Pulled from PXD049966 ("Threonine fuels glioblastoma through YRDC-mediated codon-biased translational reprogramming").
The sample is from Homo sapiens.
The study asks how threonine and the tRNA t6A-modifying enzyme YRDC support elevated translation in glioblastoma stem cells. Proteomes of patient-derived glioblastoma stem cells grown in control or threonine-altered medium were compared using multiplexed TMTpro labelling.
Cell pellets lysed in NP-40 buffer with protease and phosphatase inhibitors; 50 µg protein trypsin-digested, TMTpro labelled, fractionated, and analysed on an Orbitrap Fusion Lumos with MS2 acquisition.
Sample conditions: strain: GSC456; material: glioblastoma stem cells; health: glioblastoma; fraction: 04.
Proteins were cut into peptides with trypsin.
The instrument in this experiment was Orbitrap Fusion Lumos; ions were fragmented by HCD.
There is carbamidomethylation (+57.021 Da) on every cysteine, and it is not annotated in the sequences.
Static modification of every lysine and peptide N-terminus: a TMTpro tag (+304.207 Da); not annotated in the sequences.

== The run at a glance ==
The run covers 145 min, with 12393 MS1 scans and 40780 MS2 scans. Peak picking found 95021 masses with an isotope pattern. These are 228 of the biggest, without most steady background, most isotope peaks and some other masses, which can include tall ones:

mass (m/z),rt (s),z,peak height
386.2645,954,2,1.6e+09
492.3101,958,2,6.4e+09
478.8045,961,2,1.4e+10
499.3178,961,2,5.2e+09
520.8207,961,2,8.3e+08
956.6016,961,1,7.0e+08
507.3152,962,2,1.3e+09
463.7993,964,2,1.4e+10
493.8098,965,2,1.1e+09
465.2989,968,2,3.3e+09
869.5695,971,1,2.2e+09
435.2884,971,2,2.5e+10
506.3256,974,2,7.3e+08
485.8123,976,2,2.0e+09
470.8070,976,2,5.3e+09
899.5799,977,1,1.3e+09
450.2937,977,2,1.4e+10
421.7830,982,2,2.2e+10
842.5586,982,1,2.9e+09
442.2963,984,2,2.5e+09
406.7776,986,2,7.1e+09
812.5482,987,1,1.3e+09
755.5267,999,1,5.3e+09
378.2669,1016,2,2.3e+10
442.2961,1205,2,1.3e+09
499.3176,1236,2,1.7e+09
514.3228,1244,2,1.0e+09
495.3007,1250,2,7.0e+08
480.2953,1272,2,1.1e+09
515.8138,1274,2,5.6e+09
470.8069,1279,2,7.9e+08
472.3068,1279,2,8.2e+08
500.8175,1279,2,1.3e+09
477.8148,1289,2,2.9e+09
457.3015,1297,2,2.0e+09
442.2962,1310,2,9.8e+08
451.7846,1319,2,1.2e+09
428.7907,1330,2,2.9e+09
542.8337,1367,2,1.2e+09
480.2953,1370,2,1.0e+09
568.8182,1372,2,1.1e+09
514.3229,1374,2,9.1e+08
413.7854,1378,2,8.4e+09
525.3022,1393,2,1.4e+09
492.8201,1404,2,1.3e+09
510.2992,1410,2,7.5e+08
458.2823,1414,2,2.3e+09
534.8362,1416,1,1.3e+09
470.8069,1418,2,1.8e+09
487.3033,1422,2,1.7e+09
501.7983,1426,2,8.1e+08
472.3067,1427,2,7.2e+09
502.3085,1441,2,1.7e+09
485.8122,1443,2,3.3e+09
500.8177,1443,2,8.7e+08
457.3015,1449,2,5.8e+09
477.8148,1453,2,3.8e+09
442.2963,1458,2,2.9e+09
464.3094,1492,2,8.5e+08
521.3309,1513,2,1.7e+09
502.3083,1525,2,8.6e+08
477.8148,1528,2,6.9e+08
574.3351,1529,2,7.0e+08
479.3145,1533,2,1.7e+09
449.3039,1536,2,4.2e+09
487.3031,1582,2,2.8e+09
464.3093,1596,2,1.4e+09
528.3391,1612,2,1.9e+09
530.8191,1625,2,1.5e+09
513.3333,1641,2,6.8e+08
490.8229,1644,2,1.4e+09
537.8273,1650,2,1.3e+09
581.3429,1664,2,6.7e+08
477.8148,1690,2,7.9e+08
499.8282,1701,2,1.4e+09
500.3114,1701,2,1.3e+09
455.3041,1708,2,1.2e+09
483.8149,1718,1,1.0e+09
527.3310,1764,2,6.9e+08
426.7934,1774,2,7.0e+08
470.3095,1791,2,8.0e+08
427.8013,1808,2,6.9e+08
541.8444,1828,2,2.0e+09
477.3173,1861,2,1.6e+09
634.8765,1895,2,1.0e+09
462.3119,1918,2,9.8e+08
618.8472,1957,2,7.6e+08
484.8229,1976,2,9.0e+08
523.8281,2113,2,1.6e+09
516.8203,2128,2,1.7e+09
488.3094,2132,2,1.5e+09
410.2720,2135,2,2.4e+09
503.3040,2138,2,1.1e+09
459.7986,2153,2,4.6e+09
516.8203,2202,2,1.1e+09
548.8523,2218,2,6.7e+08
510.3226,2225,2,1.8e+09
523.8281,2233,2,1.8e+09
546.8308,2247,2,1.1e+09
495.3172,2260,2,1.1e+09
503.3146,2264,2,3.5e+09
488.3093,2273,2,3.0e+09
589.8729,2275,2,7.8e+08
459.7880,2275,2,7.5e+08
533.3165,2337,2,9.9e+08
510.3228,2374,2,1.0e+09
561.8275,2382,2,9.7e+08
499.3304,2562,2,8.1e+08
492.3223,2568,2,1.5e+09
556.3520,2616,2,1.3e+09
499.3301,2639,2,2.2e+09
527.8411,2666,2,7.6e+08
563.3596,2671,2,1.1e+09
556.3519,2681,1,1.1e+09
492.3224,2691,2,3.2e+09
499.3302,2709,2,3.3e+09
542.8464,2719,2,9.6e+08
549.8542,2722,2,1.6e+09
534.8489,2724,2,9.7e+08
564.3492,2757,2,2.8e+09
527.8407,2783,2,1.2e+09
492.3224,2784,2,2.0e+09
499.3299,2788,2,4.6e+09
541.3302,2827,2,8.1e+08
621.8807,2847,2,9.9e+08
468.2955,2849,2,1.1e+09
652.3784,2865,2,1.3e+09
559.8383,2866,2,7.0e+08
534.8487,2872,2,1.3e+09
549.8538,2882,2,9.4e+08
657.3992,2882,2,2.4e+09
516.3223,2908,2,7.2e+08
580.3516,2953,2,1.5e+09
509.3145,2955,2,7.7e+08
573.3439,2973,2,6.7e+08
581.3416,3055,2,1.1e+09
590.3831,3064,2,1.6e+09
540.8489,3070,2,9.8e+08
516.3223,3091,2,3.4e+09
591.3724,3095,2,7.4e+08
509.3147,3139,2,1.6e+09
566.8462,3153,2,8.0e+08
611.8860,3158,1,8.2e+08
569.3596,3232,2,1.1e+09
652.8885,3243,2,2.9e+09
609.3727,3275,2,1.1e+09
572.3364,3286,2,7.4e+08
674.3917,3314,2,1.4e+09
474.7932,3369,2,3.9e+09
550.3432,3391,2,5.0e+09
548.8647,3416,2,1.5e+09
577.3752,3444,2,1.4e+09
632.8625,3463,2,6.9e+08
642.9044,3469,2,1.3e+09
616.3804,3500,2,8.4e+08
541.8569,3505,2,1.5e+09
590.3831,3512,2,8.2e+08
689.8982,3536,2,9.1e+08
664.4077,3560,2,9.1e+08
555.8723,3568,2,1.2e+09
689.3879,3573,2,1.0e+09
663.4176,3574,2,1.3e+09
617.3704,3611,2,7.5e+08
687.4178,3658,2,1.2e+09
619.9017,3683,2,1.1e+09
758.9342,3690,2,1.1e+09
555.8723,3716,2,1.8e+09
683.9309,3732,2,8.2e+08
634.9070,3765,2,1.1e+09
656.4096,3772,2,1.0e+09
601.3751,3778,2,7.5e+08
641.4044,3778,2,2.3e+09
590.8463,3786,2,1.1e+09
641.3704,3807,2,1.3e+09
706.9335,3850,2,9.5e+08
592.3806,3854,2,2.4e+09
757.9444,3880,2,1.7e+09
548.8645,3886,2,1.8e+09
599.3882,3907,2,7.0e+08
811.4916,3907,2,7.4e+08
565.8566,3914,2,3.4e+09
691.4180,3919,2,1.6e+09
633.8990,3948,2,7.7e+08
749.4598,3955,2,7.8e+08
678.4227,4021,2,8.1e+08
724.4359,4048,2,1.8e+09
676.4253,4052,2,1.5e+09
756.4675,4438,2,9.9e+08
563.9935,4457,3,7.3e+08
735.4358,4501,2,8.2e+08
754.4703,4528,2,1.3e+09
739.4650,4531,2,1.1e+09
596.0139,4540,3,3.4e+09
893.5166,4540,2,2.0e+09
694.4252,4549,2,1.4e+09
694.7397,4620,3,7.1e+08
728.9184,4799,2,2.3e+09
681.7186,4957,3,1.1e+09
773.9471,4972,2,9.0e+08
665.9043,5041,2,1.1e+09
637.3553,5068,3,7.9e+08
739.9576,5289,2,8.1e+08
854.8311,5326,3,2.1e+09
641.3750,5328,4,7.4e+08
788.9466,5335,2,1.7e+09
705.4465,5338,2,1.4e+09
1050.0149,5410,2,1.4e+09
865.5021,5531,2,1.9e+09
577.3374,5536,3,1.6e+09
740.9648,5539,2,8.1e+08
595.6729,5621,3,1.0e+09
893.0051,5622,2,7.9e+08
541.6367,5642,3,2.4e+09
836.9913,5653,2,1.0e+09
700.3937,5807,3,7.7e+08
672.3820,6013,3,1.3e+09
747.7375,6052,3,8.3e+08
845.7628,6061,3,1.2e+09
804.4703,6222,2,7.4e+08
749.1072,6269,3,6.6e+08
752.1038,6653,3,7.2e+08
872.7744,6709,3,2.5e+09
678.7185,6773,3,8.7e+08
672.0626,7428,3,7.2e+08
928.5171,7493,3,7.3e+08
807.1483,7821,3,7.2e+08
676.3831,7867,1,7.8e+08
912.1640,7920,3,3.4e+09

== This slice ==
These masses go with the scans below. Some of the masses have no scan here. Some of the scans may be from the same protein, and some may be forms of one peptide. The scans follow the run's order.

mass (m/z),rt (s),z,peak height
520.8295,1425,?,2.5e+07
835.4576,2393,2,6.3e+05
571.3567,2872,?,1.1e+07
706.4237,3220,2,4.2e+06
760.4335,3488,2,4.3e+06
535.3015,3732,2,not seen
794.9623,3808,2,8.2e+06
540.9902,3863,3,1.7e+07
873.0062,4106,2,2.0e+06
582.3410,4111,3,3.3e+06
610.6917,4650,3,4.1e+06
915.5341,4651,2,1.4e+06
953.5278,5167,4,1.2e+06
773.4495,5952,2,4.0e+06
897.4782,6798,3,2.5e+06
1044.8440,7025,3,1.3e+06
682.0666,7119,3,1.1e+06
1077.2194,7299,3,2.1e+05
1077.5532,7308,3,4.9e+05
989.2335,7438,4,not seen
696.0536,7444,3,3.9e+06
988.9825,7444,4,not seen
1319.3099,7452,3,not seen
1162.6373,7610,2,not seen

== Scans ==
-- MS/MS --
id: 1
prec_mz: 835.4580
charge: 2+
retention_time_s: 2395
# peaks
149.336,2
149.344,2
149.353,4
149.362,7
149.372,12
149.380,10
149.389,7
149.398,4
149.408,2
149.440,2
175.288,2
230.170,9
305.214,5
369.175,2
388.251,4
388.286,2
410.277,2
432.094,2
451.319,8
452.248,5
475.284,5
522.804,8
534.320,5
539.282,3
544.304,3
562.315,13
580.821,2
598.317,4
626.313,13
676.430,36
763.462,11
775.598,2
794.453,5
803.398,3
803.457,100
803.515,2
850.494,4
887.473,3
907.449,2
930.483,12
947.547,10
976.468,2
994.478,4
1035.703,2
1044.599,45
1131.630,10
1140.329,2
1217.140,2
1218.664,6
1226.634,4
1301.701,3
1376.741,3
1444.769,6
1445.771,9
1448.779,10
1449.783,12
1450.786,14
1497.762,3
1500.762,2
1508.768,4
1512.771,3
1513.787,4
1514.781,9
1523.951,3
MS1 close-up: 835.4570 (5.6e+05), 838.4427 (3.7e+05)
Rank 1: M(ox)SSPPSSPQK
ID confidence: 99%
What each peak is: whole tag = 305.21, int. SSPP = 369.18, y1 = 451.32, b1 = 452.25, b2-CH4SO = 475.28, y7^2 = 522.80, b2 = 539.28, b3-CH4SO = 562.32, a3 = 598.32, b3 = 626.31, y3 = 676.43, y4 = 763.46, p-CH4SO^2 = 803.46, y5 = 850.49, b6 = 907.45, b7-CH4SO = 930.48, y6 = 947.55, b7-H2O = 976.47, b7 = 994.48, y7 = 1044.60, y8 = 1131.63, y9 = 1218.66

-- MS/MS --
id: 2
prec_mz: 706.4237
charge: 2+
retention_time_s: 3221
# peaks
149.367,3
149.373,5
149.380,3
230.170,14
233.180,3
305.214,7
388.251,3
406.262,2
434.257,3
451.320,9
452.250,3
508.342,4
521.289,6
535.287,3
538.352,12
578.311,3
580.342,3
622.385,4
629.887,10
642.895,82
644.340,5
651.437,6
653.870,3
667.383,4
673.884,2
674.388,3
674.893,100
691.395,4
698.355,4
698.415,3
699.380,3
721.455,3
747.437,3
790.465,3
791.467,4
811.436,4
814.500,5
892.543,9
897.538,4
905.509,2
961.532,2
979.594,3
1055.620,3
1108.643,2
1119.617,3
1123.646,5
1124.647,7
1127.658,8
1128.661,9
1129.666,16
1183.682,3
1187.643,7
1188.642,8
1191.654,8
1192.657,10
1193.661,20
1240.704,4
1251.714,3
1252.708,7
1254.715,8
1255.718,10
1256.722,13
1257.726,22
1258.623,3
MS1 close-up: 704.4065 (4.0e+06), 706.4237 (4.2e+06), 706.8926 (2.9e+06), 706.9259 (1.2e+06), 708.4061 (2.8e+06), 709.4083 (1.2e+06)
Rank 1: EGSLVNGK
ID confidence: 90%
What each peak is: whole tag = 305.21, a1 = 406.26, b1 = 434.26, y1 = 451.32, y2 = 508.34, b3 = 578.31, y3 = 622.39, b4 = 691.40, y4 = 721.46, b5 = 790.47, b7 = 961.53

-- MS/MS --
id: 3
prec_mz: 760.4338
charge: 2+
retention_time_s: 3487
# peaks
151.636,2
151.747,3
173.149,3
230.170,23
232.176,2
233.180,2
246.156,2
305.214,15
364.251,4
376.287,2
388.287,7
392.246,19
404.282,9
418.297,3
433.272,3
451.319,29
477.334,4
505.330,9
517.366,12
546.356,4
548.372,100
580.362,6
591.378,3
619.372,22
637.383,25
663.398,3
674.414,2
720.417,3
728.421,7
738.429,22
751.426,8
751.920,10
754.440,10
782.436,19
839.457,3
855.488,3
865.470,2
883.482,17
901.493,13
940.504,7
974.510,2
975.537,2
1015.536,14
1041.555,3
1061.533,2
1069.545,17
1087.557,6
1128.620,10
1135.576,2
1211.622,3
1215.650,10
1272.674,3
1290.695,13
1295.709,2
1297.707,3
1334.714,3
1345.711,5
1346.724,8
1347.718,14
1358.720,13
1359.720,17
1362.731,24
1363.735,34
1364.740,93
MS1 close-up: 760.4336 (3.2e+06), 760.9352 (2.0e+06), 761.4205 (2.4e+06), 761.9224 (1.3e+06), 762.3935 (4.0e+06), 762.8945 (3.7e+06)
Rank 1: SLNYTGEK
ID confidence: 99%
What each peak is: whole tag = 305.21, a1 = 364.25, b1 = 392.25, y1 = 451.32, a2 = 477.33, b2 = 505.33, y2 = 580.36, a3 = 591.38, b3 = 619.37, y3 = 637.38, y4-H2O = 720.42, y4 = 738.43, p-H2O^2 = 751.43, p-NH3^2 = 751.92, a4 = 754.44, b4 = 782.44, a5 = 855.49, b5-H2O = 865.47, b5 = 883.48, y5 = 901.49, b6 = 940.50, y6 = 1015.54, a7 = 1041.56, b7 = 1069.55, y7 = 1128.62

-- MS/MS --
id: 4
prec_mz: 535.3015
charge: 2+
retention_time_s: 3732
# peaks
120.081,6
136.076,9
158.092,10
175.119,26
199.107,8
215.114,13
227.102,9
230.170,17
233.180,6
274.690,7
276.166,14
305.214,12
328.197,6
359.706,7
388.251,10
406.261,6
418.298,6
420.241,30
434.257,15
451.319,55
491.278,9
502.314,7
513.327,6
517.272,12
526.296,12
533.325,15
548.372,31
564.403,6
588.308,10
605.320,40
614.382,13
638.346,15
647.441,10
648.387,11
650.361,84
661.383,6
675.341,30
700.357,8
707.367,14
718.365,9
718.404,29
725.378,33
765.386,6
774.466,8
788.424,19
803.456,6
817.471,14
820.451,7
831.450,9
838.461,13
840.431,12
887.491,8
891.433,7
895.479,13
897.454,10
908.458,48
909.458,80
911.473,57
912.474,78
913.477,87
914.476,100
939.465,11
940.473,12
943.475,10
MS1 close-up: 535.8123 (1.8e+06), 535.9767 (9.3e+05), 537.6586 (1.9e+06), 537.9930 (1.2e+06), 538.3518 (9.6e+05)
Rank 1: DAFSLGR
ID confidence: 99%
What each peak is: immonium F = 120.08, y1-NH3 = 158.09, y1 = 175.12, y2-NH3 = 215.11, whole tag = 305.21, y3-NH3 = 328.20, b1 = 420.24, b2 = 491.28, p-H2O^2 = 526.30, b3 = 638.35, y6 = 650.36, b4-H2O = 707.37, b4 = 725.38, b5-H2O = 820.45, b5 = 838.46, b6 = 895.48

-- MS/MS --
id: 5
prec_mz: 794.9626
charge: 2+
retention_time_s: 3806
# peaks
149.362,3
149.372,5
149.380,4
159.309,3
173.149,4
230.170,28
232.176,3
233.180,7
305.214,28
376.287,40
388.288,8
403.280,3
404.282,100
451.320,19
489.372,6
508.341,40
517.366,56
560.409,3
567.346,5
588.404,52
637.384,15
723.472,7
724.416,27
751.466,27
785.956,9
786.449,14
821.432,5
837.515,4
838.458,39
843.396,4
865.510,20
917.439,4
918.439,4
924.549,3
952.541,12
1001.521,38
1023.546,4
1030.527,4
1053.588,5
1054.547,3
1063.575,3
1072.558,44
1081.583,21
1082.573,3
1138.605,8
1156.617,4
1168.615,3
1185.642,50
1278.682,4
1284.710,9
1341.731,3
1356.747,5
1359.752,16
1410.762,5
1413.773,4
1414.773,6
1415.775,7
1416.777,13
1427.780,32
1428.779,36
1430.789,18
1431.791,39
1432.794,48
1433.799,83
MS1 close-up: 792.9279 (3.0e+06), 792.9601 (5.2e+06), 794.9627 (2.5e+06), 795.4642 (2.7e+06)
Rank 1: VIAYNSEGK
ID confidence: 99%
What each peak is: whole tag = 305.21, a1 = 376.29, b1 = 404.28, y1 = 451.32, a2 = 489.37, y2 = 508.34, b2 = 517.37, a3 = 560.41, b3 = 588.40, y3 = 637.38, a4 = 723.47, y4 = 724.42, b4 = 751.47, p-H2O^2 = 785.96, p-NH3^2 = 786.45, y5-NH3 = 821.43, a5 = 837.52, y5 = 838.46, b5 = 865.51, a6 = 924.55, b6 = 952.54, y6 = 1001.52, a7 = 1053.59, y7-H2O = 1054.55, b7-H2O = 1063.58, y7 = 1072.56, b7 = 1081.58, b8 = 1138.61, y8-NH3 = 1168.62, y8 = 1185.64

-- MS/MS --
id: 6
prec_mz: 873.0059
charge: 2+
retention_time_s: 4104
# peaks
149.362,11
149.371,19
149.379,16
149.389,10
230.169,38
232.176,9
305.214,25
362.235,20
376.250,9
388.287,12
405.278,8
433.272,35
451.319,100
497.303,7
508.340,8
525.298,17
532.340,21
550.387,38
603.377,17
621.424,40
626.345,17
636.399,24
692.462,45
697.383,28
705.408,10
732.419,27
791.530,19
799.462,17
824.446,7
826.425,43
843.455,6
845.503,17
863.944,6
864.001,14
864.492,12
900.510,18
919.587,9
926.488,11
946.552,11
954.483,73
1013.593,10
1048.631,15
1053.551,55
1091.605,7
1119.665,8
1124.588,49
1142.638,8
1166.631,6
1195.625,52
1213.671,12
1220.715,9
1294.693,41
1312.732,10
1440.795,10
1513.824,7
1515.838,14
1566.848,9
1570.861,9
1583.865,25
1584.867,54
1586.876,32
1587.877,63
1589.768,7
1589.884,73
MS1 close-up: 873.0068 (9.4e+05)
Rank 1: GYTAEQVAAVK
ID confidence: 99%
What each peak is: whole tag = 305.21, b1 = 362.24, y1 = 451.32, a2 = 497.30, b2 = 525.30, y2 = 550.39, y3 = 621.42, b3 = 626.35, y4 = 692.46, b4 = 697.38, y5 = 791.53, b5 = 826.43, p-H2O^2 = 864.00, p-NH3^2 = 864.49, y6 = 919.59, a6 = 926.49, b6 = 954.48, y7 = 1048.63, b7 = 1053.55, y8 = 1119.67, b8 = 1124.59, b9 = 1195.63, y9 = 1220.72, b10 = 1294.69

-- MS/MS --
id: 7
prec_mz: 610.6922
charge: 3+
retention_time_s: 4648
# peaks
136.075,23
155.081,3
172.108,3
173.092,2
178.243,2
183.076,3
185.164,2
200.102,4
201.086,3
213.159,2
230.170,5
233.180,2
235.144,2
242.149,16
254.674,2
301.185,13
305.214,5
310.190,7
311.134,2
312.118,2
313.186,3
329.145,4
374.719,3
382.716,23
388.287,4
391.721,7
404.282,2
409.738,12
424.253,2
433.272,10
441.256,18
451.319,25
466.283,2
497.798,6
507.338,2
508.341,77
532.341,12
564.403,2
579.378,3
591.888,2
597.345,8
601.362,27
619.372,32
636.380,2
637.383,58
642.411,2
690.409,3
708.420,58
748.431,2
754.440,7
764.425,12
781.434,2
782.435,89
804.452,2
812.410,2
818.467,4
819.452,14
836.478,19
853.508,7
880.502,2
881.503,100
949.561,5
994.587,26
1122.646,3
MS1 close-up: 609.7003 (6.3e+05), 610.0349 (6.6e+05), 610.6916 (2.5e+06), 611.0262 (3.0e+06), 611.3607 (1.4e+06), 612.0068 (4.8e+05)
Rank 1: QVSYVIQAEGK
ID confidence: 99%
What each peak is: immonium Y = 136.08, int. QA-CO = 172.11, int. AE-CO = 173.09, int. AE-H2O = 183.08, int. VI-CO = 185.16, int. QA = 200.10, int. AE = 201.09, int. VI = 213.16, int. IQ = 242.15, y2^2 = 254.67, whole tag = 305.21, y3-H2O^2 = 310.19, int. QAE-H2O = 311.13, int. IQA = 313.19, int. QAE = 329.15, y5-H2O^2 = 409.74, b1 = 433.27, y1 = 451.32, y6-H2O^2 = 466.28, y2 = 508.34, b2 = 532.34, y8-H2O^2 = 597.35, b3-H2O = 601.36, b3 = 619.37, y3 = 637.38, y4-H2O = 690.41, y4 = 708.42, a4 = 754.44, b4-H2O = 764.43, b4 = 782.44, y5-H2O = 818.47, y5-NH3 = 819.45, y5 = 836.48, a5 = 853.51, b5 = 881.50, y6 = 949.56, b6 = 994.59, b7 = 1122.65

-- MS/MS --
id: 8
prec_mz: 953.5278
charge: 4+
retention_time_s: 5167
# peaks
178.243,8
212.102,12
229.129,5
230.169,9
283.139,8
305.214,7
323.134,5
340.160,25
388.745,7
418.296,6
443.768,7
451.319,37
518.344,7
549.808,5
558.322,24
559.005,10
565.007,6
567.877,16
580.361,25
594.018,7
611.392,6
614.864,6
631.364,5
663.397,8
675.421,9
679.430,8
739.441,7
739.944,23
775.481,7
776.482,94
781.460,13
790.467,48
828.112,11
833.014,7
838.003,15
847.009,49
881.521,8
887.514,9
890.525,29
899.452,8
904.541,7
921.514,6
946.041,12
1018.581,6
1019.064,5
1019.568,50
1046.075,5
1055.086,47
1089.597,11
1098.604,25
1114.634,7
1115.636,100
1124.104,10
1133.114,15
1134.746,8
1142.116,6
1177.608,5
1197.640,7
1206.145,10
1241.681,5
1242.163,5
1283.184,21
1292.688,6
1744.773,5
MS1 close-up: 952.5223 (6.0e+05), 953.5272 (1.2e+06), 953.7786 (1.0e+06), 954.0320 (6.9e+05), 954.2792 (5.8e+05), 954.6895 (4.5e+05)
Rank 1: LKGQVSQETLSEEASSQATLPNQPVEK
ID confidence: 99%
What each peak is: int. PN = 212.10, whole tag = 305.21, int. PNQ = 340.16, y4^2 = 388.75, b1 = 418.30, y5-H2O^2 = 443.77, y1 = 451.32, b4^2 = 518.34, y7-NH3^2 = 549.81, y7^2 = 558.32, b5^2 = 567.88, y2 = 580.36, b6^2 = 611.39, y8^2 = 614.86, b7^2 = 675.42, y3 = 679.43, b8^2 = 739.94, y4 = 776.48, b9-H2O^2 = 781.46, b9^2 = 790.47, b10-H2O^2 = 838.00, b10^2 = 847.01, b11-H2O^2 = 881.52, y5-NH3 = 887.51, b11^2 = 890.53, y5 = 904.54, b12-H2O^2 = 946.04, y6 = 1018.58, b13^2 = 1019.57, b14-H2O^2 = 1046.08, b14^2 = 1055.09, b15-H2O^2 = 1089.60, b15^2 = 1098.60, y7 = 1115.64, b16-H2O^2 = 1133.11, b5 = 1134.75, b16^2 = 1142.12, b17-NH3^2 = 1197.64, b17^2 = 1206.15, b19-H2O^2 = 1283.18

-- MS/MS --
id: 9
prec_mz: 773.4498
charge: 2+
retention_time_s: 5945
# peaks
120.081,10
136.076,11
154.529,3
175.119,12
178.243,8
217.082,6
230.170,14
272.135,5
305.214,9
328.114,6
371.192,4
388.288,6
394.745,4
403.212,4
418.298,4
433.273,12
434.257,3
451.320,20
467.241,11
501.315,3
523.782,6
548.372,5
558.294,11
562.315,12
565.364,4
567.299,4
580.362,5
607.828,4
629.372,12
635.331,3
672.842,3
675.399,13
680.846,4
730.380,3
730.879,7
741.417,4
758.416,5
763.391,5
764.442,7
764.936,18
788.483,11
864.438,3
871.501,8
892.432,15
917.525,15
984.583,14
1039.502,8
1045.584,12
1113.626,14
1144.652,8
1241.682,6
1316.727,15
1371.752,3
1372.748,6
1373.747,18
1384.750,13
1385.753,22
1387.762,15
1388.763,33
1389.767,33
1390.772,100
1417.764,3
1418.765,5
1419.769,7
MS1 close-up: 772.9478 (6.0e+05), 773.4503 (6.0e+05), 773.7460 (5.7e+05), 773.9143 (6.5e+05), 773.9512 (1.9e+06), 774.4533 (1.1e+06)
Rank 1: QEILEQVLNR
ID confidence: 99%
What each peak is: y1 = 175.12, y2-NH3 = 272.14, whole tag = 305.21, int. LEQ = 371.19, b1 = 433.27, y4 = 501.32, b2 = 562.32, y5 = 629.37, b3 = 675.40, y6 = 758.42, p-H2O^2 = 764.44, p-NH3^2 = 764.94, b4 = 788.48, y7 = 871.50, b5 = 917.53, y8 = 984.58, b6 = 1045.58, y9 = 1113.63, b7 = 1144.65

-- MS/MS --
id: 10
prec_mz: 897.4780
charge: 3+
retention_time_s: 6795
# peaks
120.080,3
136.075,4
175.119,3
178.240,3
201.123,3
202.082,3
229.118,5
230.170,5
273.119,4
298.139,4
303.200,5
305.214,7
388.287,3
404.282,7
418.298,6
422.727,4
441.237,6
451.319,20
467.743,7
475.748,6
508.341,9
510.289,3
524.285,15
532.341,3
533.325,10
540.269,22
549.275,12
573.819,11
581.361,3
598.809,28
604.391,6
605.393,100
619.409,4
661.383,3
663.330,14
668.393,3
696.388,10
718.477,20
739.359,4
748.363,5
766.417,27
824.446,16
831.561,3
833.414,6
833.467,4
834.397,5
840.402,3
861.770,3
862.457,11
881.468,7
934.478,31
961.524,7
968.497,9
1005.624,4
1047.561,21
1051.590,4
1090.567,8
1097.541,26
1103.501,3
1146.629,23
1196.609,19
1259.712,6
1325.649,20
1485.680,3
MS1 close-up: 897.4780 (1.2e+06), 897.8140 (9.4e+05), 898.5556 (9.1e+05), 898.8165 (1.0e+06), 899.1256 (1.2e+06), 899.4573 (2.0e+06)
Rank 1: EVYQGSEVECTVSSLLPGK
ID confidence: 95%
What each peak is: immonium Y = 136.08, int. TV = 201.12, int. EV = 229.12, int. QGS = 273.12, y3^2 = 303.20, whole tag = 305.21, y1 = 451.32, y2 = 508.34, b2 = 533.33, y3 = 605.39, a3 = 668.39, b3 = 696.39, y4 = 718.48, b4 = 824.45, y5 = 831.56, b5 = 881.47, b6 = 968.50, y7 = 1005.62, b7 = 1097.54, b8 = 1196.61, b9 = 1325.65, b10 = 1485.68

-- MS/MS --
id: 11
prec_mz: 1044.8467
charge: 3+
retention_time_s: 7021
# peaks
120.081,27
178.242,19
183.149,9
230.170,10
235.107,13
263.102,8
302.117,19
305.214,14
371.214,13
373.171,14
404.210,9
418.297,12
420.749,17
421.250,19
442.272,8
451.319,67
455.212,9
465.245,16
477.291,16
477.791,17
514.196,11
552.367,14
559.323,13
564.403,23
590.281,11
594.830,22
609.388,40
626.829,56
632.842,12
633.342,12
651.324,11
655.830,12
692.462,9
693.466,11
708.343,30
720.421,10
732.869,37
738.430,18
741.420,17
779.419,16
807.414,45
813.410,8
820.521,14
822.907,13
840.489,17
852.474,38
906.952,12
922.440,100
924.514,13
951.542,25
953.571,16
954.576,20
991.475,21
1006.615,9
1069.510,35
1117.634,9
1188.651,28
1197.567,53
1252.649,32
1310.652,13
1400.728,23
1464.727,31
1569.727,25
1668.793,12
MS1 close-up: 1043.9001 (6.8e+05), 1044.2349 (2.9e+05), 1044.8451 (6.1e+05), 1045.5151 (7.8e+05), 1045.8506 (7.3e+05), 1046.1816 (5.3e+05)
Rank 1: CWGVDFQLGSDVPDPGM(ox)VNEGTK
ID confidence: 99%
What each peak is: immonium F = 120.08, int. DF-CO = 235.11, int. DF = 263.10, int. PGM(ox) = 302.12, whole tag = 305.21, int. LGSD = 373.17, y1 = 451.32, b1 = 465.25, int. PDPGM(ox) = 514.20, y2 = 552.37, y9-CH4SO^2 = 594.83, y3 = 609.39, y9^2 = 626.83, b2 = 651.32, b3 = 708.34, y4-H2O = 720.42, y11^2 = 732.87, y4 = 738.43, a4 = 779.42, b4 = 807.41, y5 = 852.47, b5 = 922.44, y6 = 951.54, b6 = 1069.51, y9-CH4SO = 1188.65, b7 = 1197.57, y9 = 1252.65, b8 = 1310.65, y11-CH4SO = 1400.73, y11 = 1464.73, b11 = 1569.73, b12 = 1668.79

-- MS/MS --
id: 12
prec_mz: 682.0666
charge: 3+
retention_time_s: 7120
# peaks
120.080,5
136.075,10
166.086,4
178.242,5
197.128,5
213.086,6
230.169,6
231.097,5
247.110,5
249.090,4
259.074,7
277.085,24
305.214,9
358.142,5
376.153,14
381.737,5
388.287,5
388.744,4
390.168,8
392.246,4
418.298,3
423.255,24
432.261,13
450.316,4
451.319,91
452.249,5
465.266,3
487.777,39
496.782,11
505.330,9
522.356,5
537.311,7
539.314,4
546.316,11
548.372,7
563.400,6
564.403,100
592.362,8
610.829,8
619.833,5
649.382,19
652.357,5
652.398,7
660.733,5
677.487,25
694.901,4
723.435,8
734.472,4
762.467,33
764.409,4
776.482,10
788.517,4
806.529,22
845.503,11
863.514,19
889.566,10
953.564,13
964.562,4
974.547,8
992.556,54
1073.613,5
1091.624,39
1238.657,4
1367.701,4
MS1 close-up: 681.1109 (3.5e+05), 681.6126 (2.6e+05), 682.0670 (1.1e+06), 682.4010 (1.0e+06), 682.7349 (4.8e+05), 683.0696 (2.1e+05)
Rank 1: SLSGLTEVM(ox)EILK
ID confidence: 99%
What each peak is: int. TE-H2O = 213.09, int. TE = 231.10, int. VM(ox) = 247.11, int. M(ox)E-CO = 249.09, int. M(ox)E-H2O = 259.07, int. M(ox)E = 277.09, whole tag = 305.21, int. EVM(ox)-H2O = 358.14, int. EVM(ox) = 376.15, int. M(ox)EI = 390.17, b1 = 392.25, y1 = 451.32, b2 = 505.33, y2 = 564.40, b3 = 592.36, b4 = 649.38, p-CH4SO^3 = 660.73, y3 = 677.49, a5 = 734.47, b5 = 762.47, y4-H2O = 788.52, y4 = 806.53, b6-H2O = 845.50, b6 = 863.51, y5-CH4SO = 889.57, y5 = 953.56, a7 = 964.56, b7-H2O = 974.55, b7 = 992.56, b8-H2O = 1073.61, b8 = 1091.62, b9 = 1238.66, b10 = 1367.70

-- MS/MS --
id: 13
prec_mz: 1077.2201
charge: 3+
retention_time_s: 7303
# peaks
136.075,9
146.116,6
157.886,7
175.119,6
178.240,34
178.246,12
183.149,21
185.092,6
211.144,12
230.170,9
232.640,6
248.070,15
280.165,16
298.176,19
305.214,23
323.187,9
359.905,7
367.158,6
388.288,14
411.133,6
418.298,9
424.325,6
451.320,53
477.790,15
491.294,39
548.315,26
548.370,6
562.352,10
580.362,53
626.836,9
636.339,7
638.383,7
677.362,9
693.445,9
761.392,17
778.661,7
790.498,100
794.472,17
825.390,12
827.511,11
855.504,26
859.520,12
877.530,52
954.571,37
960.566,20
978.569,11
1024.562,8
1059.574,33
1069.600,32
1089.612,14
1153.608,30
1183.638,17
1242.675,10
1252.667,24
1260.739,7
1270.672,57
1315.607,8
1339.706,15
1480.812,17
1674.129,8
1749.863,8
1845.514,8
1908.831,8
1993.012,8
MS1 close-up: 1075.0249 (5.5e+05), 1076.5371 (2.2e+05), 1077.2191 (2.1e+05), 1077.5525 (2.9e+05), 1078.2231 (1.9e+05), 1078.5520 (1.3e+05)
Rank 1: WGPPLVDGGSPISCYSVEM(ox)SPIEK
ID confidence: 99%
What each peak is: immonium Y = 136.08, int. PL-CO = 183.15, int. SP = 185.09, int. PL = 211.14, int. SC = 248.07, int. SPI-H2O = 280.17, int. SPI = 298.18, whole tag = 305.21, int. SCY = 411.13, y1 = 451.32, b1 = 491.29, b2 = 548.32, y2-H2O = 562.35, y2 = 580.36, y8^2 = 626.84, y3 = 693.45, y4 = 790.50, a5 = 827.51, b5 = 855.50, y5-H2O = 859.52, y5 = 877.53, b6 = 954.57, y6-CH4SO = 960.57, y6 = 1024.56, b7 = 1069.60, y7-CH4SO = 1089.61, y7 = 1153.61, b9 = 1183.64, a10 = 1242.68, y8 = 1252.67, b10 = 1270.67, y9 = 1339.71, b12 = 1480.81

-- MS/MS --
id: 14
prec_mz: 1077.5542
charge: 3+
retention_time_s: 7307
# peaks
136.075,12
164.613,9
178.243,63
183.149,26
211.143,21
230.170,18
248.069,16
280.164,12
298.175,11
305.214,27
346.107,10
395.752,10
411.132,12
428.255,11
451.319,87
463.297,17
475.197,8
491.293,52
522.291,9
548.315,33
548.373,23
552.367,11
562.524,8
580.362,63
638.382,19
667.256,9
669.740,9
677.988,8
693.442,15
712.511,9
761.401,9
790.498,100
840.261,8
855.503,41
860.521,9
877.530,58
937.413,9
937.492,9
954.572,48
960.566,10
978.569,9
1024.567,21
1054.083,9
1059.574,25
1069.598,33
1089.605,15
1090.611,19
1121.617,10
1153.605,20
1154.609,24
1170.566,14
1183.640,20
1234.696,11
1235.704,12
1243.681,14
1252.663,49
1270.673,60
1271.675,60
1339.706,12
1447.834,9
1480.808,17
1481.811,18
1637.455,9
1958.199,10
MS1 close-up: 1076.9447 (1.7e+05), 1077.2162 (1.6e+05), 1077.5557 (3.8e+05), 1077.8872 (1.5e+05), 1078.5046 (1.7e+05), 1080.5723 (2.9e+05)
Rank 1: WGPPLVDGGSPISCYSVEM(ox)SPIEK picked at isotope +1
ID confidence: 99%
What each peak is: immonium Y = 136.08, int. PL-CO = 183.15, int. PL = 211.14, int. SC = 248.07, int. SPI-H2O = 280.16, int. SPI = 298.18, whole tag = 305.21, y4^2 = 395.75, int. SCY = 411.13, y1 = 451.32, a1 = 463.30, b1 = 491.29, int. PPLVD = 522.29, b2 = 548.32, y2 = 580.36, y3 = 693.44, y4 = 790.50, b5 = 855.50, y5 = 877.53, b6 = 954.57, y6-CH4SO = 960.57, y6 = 1024.57, b7 = 1069.60, y7-CH4SO = 1089.61, y7-CH4SO+i = 1090.61, y7 = 1153.61, y7+i = 1154.61, b9 = 1183.64, b10 = 1270.67, b10+i = 1271.68, y9 = 1339.71, b12 = 1480.81, b12+i = 1481.81

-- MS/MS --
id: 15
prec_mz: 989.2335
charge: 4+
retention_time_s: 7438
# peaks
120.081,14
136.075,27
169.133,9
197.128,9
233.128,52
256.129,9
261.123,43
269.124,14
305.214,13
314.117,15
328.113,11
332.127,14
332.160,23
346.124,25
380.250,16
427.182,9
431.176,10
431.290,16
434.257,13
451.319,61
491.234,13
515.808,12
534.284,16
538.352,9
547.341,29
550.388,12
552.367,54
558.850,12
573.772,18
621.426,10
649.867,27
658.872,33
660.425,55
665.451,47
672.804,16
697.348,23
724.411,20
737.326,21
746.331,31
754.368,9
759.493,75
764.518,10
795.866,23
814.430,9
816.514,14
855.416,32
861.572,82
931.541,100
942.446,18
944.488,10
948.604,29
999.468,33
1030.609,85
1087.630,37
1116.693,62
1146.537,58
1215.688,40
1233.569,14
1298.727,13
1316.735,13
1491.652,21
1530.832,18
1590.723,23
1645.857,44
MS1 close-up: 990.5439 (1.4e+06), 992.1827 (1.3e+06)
Rank 1: NDYGTSGFSEEVLYYTSGCAPSM(ox)PASPVLTK picked at isotope +1
ID confidence: 98%
What each peak is: immonium F = 120.08, immonium Y = 136.08, int. APS = 256.13, whole tag = 305.21, int. PSM(ox)-H2O = 314.12, int. SEE-H2O = 328.11, int. PSM(ox) = 332.13, int. SEE = 346.12, y5^2 = 431.29, y1 = 451.32, b2 = 534.28, y2 = 552.37, y8^2 = 558.85, y3 = 665.45, b3 = 697.35, y11^2 = 724.41, b4 = 754.37, y4 = 764.52, b5 = 855.42, y5 = 861.57, b6 = 942.45, y6 = 948.60, b7 = 999.47, y8 = 1116.69, b8 = 1146.54, b9 = 1233.57, b11 = 1491.65, b12 = 1590.72

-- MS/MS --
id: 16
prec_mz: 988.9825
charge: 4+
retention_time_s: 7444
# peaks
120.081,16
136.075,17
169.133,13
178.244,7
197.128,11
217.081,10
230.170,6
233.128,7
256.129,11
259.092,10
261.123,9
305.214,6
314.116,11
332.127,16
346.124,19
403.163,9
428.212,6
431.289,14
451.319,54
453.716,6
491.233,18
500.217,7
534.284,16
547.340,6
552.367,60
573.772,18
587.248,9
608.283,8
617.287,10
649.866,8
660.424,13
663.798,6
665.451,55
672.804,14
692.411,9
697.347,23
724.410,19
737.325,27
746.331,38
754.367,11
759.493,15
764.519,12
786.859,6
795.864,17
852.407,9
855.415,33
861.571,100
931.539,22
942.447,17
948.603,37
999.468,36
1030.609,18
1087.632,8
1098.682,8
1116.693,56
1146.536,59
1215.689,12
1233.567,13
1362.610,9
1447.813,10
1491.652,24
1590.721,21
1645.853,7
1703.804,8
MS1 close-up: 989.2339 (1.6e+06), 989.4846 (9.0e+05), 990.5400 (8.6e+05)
Rank 1: NDYGTSGFSEEVLYYTSGCAPSM(ox)PASPVLTK
ID confidence: 99%
What each peak is: immonium F = 120.08, immonium Y = 136.08, int. PV-CO = 169.13, int. PV = 197.13, int. SE = 217.08, int. APS = 256.13, int. EE = 259.09, whole tag = 305.21, int. PSM(ox)-H2O = 314.12, int. PSM(ox) = 332.13, int. SEE = 346.12, int. APSM(ox) = 403.16, y5^2 = 431.29, y1 = 451.32, int. PSM(ox)PA = 500.22, b2 = 534.28, y2 = 552.37, int. PSM(ox)PAS = 587.25, y3 = 665.45, y11-CH4SO^2 = 692.41, b3 = 697.35, y11^2 = 724.41, b4 = 754.37, y4 = 764.52, b5 = 855.42, y5 = 861.57, b6 = 942.45, y6 = 948.60, b7 = 999.47, y8-H2O = 1098.68, y8 = 1116.69, b8 = 1146.54, b9 = 1233.57, b10 = 1362.61, y11 = 1447.81, b11 = 1491.65, b12 = 1590.72, b13 = 1703.80

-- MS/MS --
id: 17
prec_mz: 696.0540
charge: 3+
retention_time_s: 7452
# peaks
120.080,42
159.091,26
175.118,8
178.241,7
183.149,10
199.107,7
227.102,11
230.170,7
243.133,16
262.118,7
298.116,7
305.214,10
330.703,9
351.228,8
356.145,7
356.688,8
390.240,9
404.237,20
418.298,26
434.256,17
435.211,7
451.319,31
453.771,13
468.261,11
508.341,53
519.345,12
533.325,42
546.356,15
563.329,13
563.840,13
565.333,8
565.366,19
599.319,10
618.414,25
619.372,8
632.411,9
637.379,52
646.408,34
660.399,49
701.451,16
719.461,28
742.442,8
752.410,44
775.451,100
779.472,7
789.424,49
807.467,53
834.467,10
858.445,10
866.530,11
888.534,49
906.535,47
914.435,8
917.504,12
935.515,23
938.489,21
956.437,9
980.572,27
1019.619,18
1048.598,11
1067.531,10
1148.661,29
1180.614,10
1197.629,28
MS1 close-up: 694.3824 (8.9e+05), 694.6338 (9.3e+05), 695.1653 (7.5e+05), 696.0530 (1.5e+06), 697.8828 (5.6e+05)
Rank 1: IQNFVLEWDEGK
ID confidence: 99%
What each peak is: immonium F = 120.08, immonium W = 159.09, int. LE = 243.13, int. NF = 262.12, whole tag = 305.21, b1 = 418.30, y1 = 451.32, y2 = 508.34, b2 = 546.36, y3-H2O = 619.37, y3 = 637.38, b3 = 660.40, y4 = 752.41, a4 = 779.47, b4 = 807.47, b5 = 906.54, y5 = 938.49, b6 = 1019.62, y6 = 1067.53, b7 = 1148.66, y7 = 1180.61

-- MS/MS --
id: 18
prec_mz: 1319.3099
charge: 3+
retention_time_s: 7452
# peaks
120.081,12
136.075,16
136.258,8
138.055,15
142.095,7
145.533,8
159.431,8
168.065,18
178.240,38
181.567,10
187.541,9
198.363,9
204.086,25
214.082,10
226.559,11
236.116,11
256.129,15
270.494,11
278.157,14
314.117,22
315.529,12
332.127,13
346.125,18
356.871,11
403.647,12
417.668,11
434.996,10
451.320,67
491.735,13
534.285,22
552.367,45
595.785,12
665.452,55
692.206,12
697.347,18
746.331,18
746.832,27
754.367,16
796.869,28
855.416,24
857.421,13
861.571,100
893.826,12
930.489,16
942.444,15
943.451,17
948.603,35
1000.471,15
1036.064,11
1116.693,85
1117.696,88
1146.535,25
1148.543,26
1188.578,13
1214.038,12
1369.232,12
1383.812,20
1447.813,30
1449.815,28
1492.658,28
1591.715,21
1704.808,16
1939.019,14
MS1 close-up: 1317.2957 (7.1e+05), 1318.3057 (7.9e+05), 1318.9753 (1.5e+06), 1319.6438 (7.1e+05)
Rank 1: NDYGTSGFSEEVLYYTSGCAPSM(ox)PASPVLTK picked at isotope +3
ID confidence: 90%
What each peak is: immonium F = 120.08, immonium Y = 136.08, int. APS = 256.13, int. PSM(ox)-H2O = 314.12, int. PSM(ox) = 332.13, int. SEE = 346.13, y1 = 451.32, b2 = 534.29, y2 = 552.37, y3 = 665.45, b3 = 697.35, b4 = 754.37, b5 = 855.42, y5 = 861.57, b6 = 942.44, b6+i = 943.45, y6 = 948.60, y8 = 1116.69, y8+i = 1117.70, b8 = 1146.54, y11-CH4SO = 1383.81, y11 = 1447.81

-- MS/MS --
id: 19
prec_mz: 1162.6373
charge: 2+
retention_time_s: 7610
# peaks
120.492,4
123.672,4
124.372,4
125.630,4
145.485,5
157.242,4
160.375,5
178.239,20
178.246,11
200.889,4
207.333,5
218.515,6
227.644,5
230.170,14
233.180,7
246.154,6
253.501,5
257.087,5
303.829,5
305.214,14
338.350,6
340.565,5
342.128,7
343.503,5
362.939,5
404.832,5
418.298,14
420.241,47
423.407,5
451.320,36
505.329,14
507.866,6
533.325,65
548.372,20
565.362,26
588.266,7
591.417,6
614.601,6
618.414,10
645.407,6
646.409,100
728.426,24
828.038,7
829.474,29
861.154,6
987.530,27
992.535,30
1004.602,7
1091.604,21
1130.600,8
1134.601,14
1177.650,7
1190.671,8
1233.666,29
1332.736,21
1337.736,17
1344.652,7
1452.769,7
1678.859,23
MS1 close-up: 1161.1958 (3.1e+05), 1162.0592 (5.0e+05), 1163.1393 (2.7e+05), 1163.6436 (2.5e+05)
Rank 1: DLLPEDFVVYTYNK
ID confidence: 99%
What each peak is: whole tag = 305.21, int. PED = 342.13, b1 = 420.24, y1 = 451.32, a2 = 505.33, b2 = 533.33, y2 = 565.36, int. PEDFV = 588.27, a3 = 618.41, b3 = 646.41, y3 = 728.43, y4 = 829.47, b6 = 987.53, y5 = 992.54, y6 = 1091.60, b7 = 1134.60, y7 = 1190.67, b8 = 1233.67, b9 = 1332.74, y8 = 1337.74, y9 = 1452.77, y11 = 1678.86

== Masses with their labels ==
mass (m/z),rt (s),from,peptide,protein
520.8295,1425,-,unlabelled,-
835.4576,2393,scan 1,M(ox)SSPPSSPQK,FNDC3A
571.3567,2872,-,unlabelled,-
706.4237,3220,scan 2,EGSLVNGK,FANCI
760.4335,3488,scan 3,SLNYTGEK,FANCI
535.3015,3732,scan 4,DAFSLGR,BLTP3A
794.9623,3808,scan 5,VIAYNSEGK,FNDC3A
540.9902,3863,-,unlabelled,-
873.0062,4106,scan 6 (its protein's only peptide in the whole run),GYTAEQVAAVK,DNAJB12 (rests on one peptide)
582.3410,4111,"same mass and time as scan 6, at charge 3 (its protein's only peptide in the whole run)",GYTAEQVAAVK,DNAJB12 (rests on one peptide)
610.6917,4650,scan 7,QVSYVIQAEGK,ADAM9
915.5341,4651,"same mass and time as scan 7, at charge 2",QVSYVIQAEGK,ADAM9
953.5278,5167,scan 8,LKGQVSQETLSEEASSQATLPNQPVEK,FANCI
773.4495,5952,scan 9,QEILEQVLNR,FANCI
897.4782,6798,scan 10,EVYQGSEVECTVSSLLPGK,FNDC3A
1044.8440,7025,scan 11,CWGVDFQLGSDVPDPGM(ox)VNEGTK,ADAM9
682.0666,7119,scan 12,SLSGLTEVM(ox)EILK,BLTP3A
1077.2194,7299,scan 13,WGPPLVDGGSPISCYSVEM(ox)SPIEK,FNDC3A
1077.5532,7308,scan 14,WGPPLVDGGSPISCYSVEM(ox)SPIEK picked at isotope +1,FNDC3A
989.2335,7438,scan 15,NDYGTSGFSEEVLYYTSGCAPSM(ox)PASPVLTK picked at isotope +1,FNDC3A
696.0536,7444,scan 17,IQNFVLEWDEGK,FNDC3A
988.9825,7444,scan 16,NDYGTSGFSEEVLYYTSGCAPSM(ox)PASPVLTK,FNDC3A
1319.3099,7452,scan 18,NDYGTSGFSEEVLYYTSGCAPSM(ox)PASPVLTK picked at isotope +3,FNDC3A
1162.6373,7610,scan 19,DLLPEDFVVYTYNK,ADAM9

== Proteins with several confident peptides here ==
- Scans 1, 5, 10, 13, 14, 15, 16, 17 and 18: 6 peptides of Fibronectin type-III domain-containing protein 3A (FNDC3A, Q9Y2H6). These scans cover residues 201-210, 401-412, 447-477, 540-548, 683-706 and 711-729 of its 1198 residues.
- Scans 2, 3, 8 and 9: 4 peptides of Fanconi anemia group I protein (FANCI, Q9NVI1). These scans cover residues 118-125, 438-447, 1106-1132 and 1222-1229 of its 1328 residues.
- Scans 4 and 12: 2 peptides of Bridge-like lipid transfer protein family member 3A (BLTP3A, Q6BDS2). These scans cover residues 783-795 and 1049-1055 of its 1440 residues.
- Scans 7, 11 and 19: 3 peptides of Disintegrin and metalloproteinase domain-containing protein 9 (ADAM9, Q13443). These scans cover residues 65-75, 86-99 and 600-622 of its 819 residues.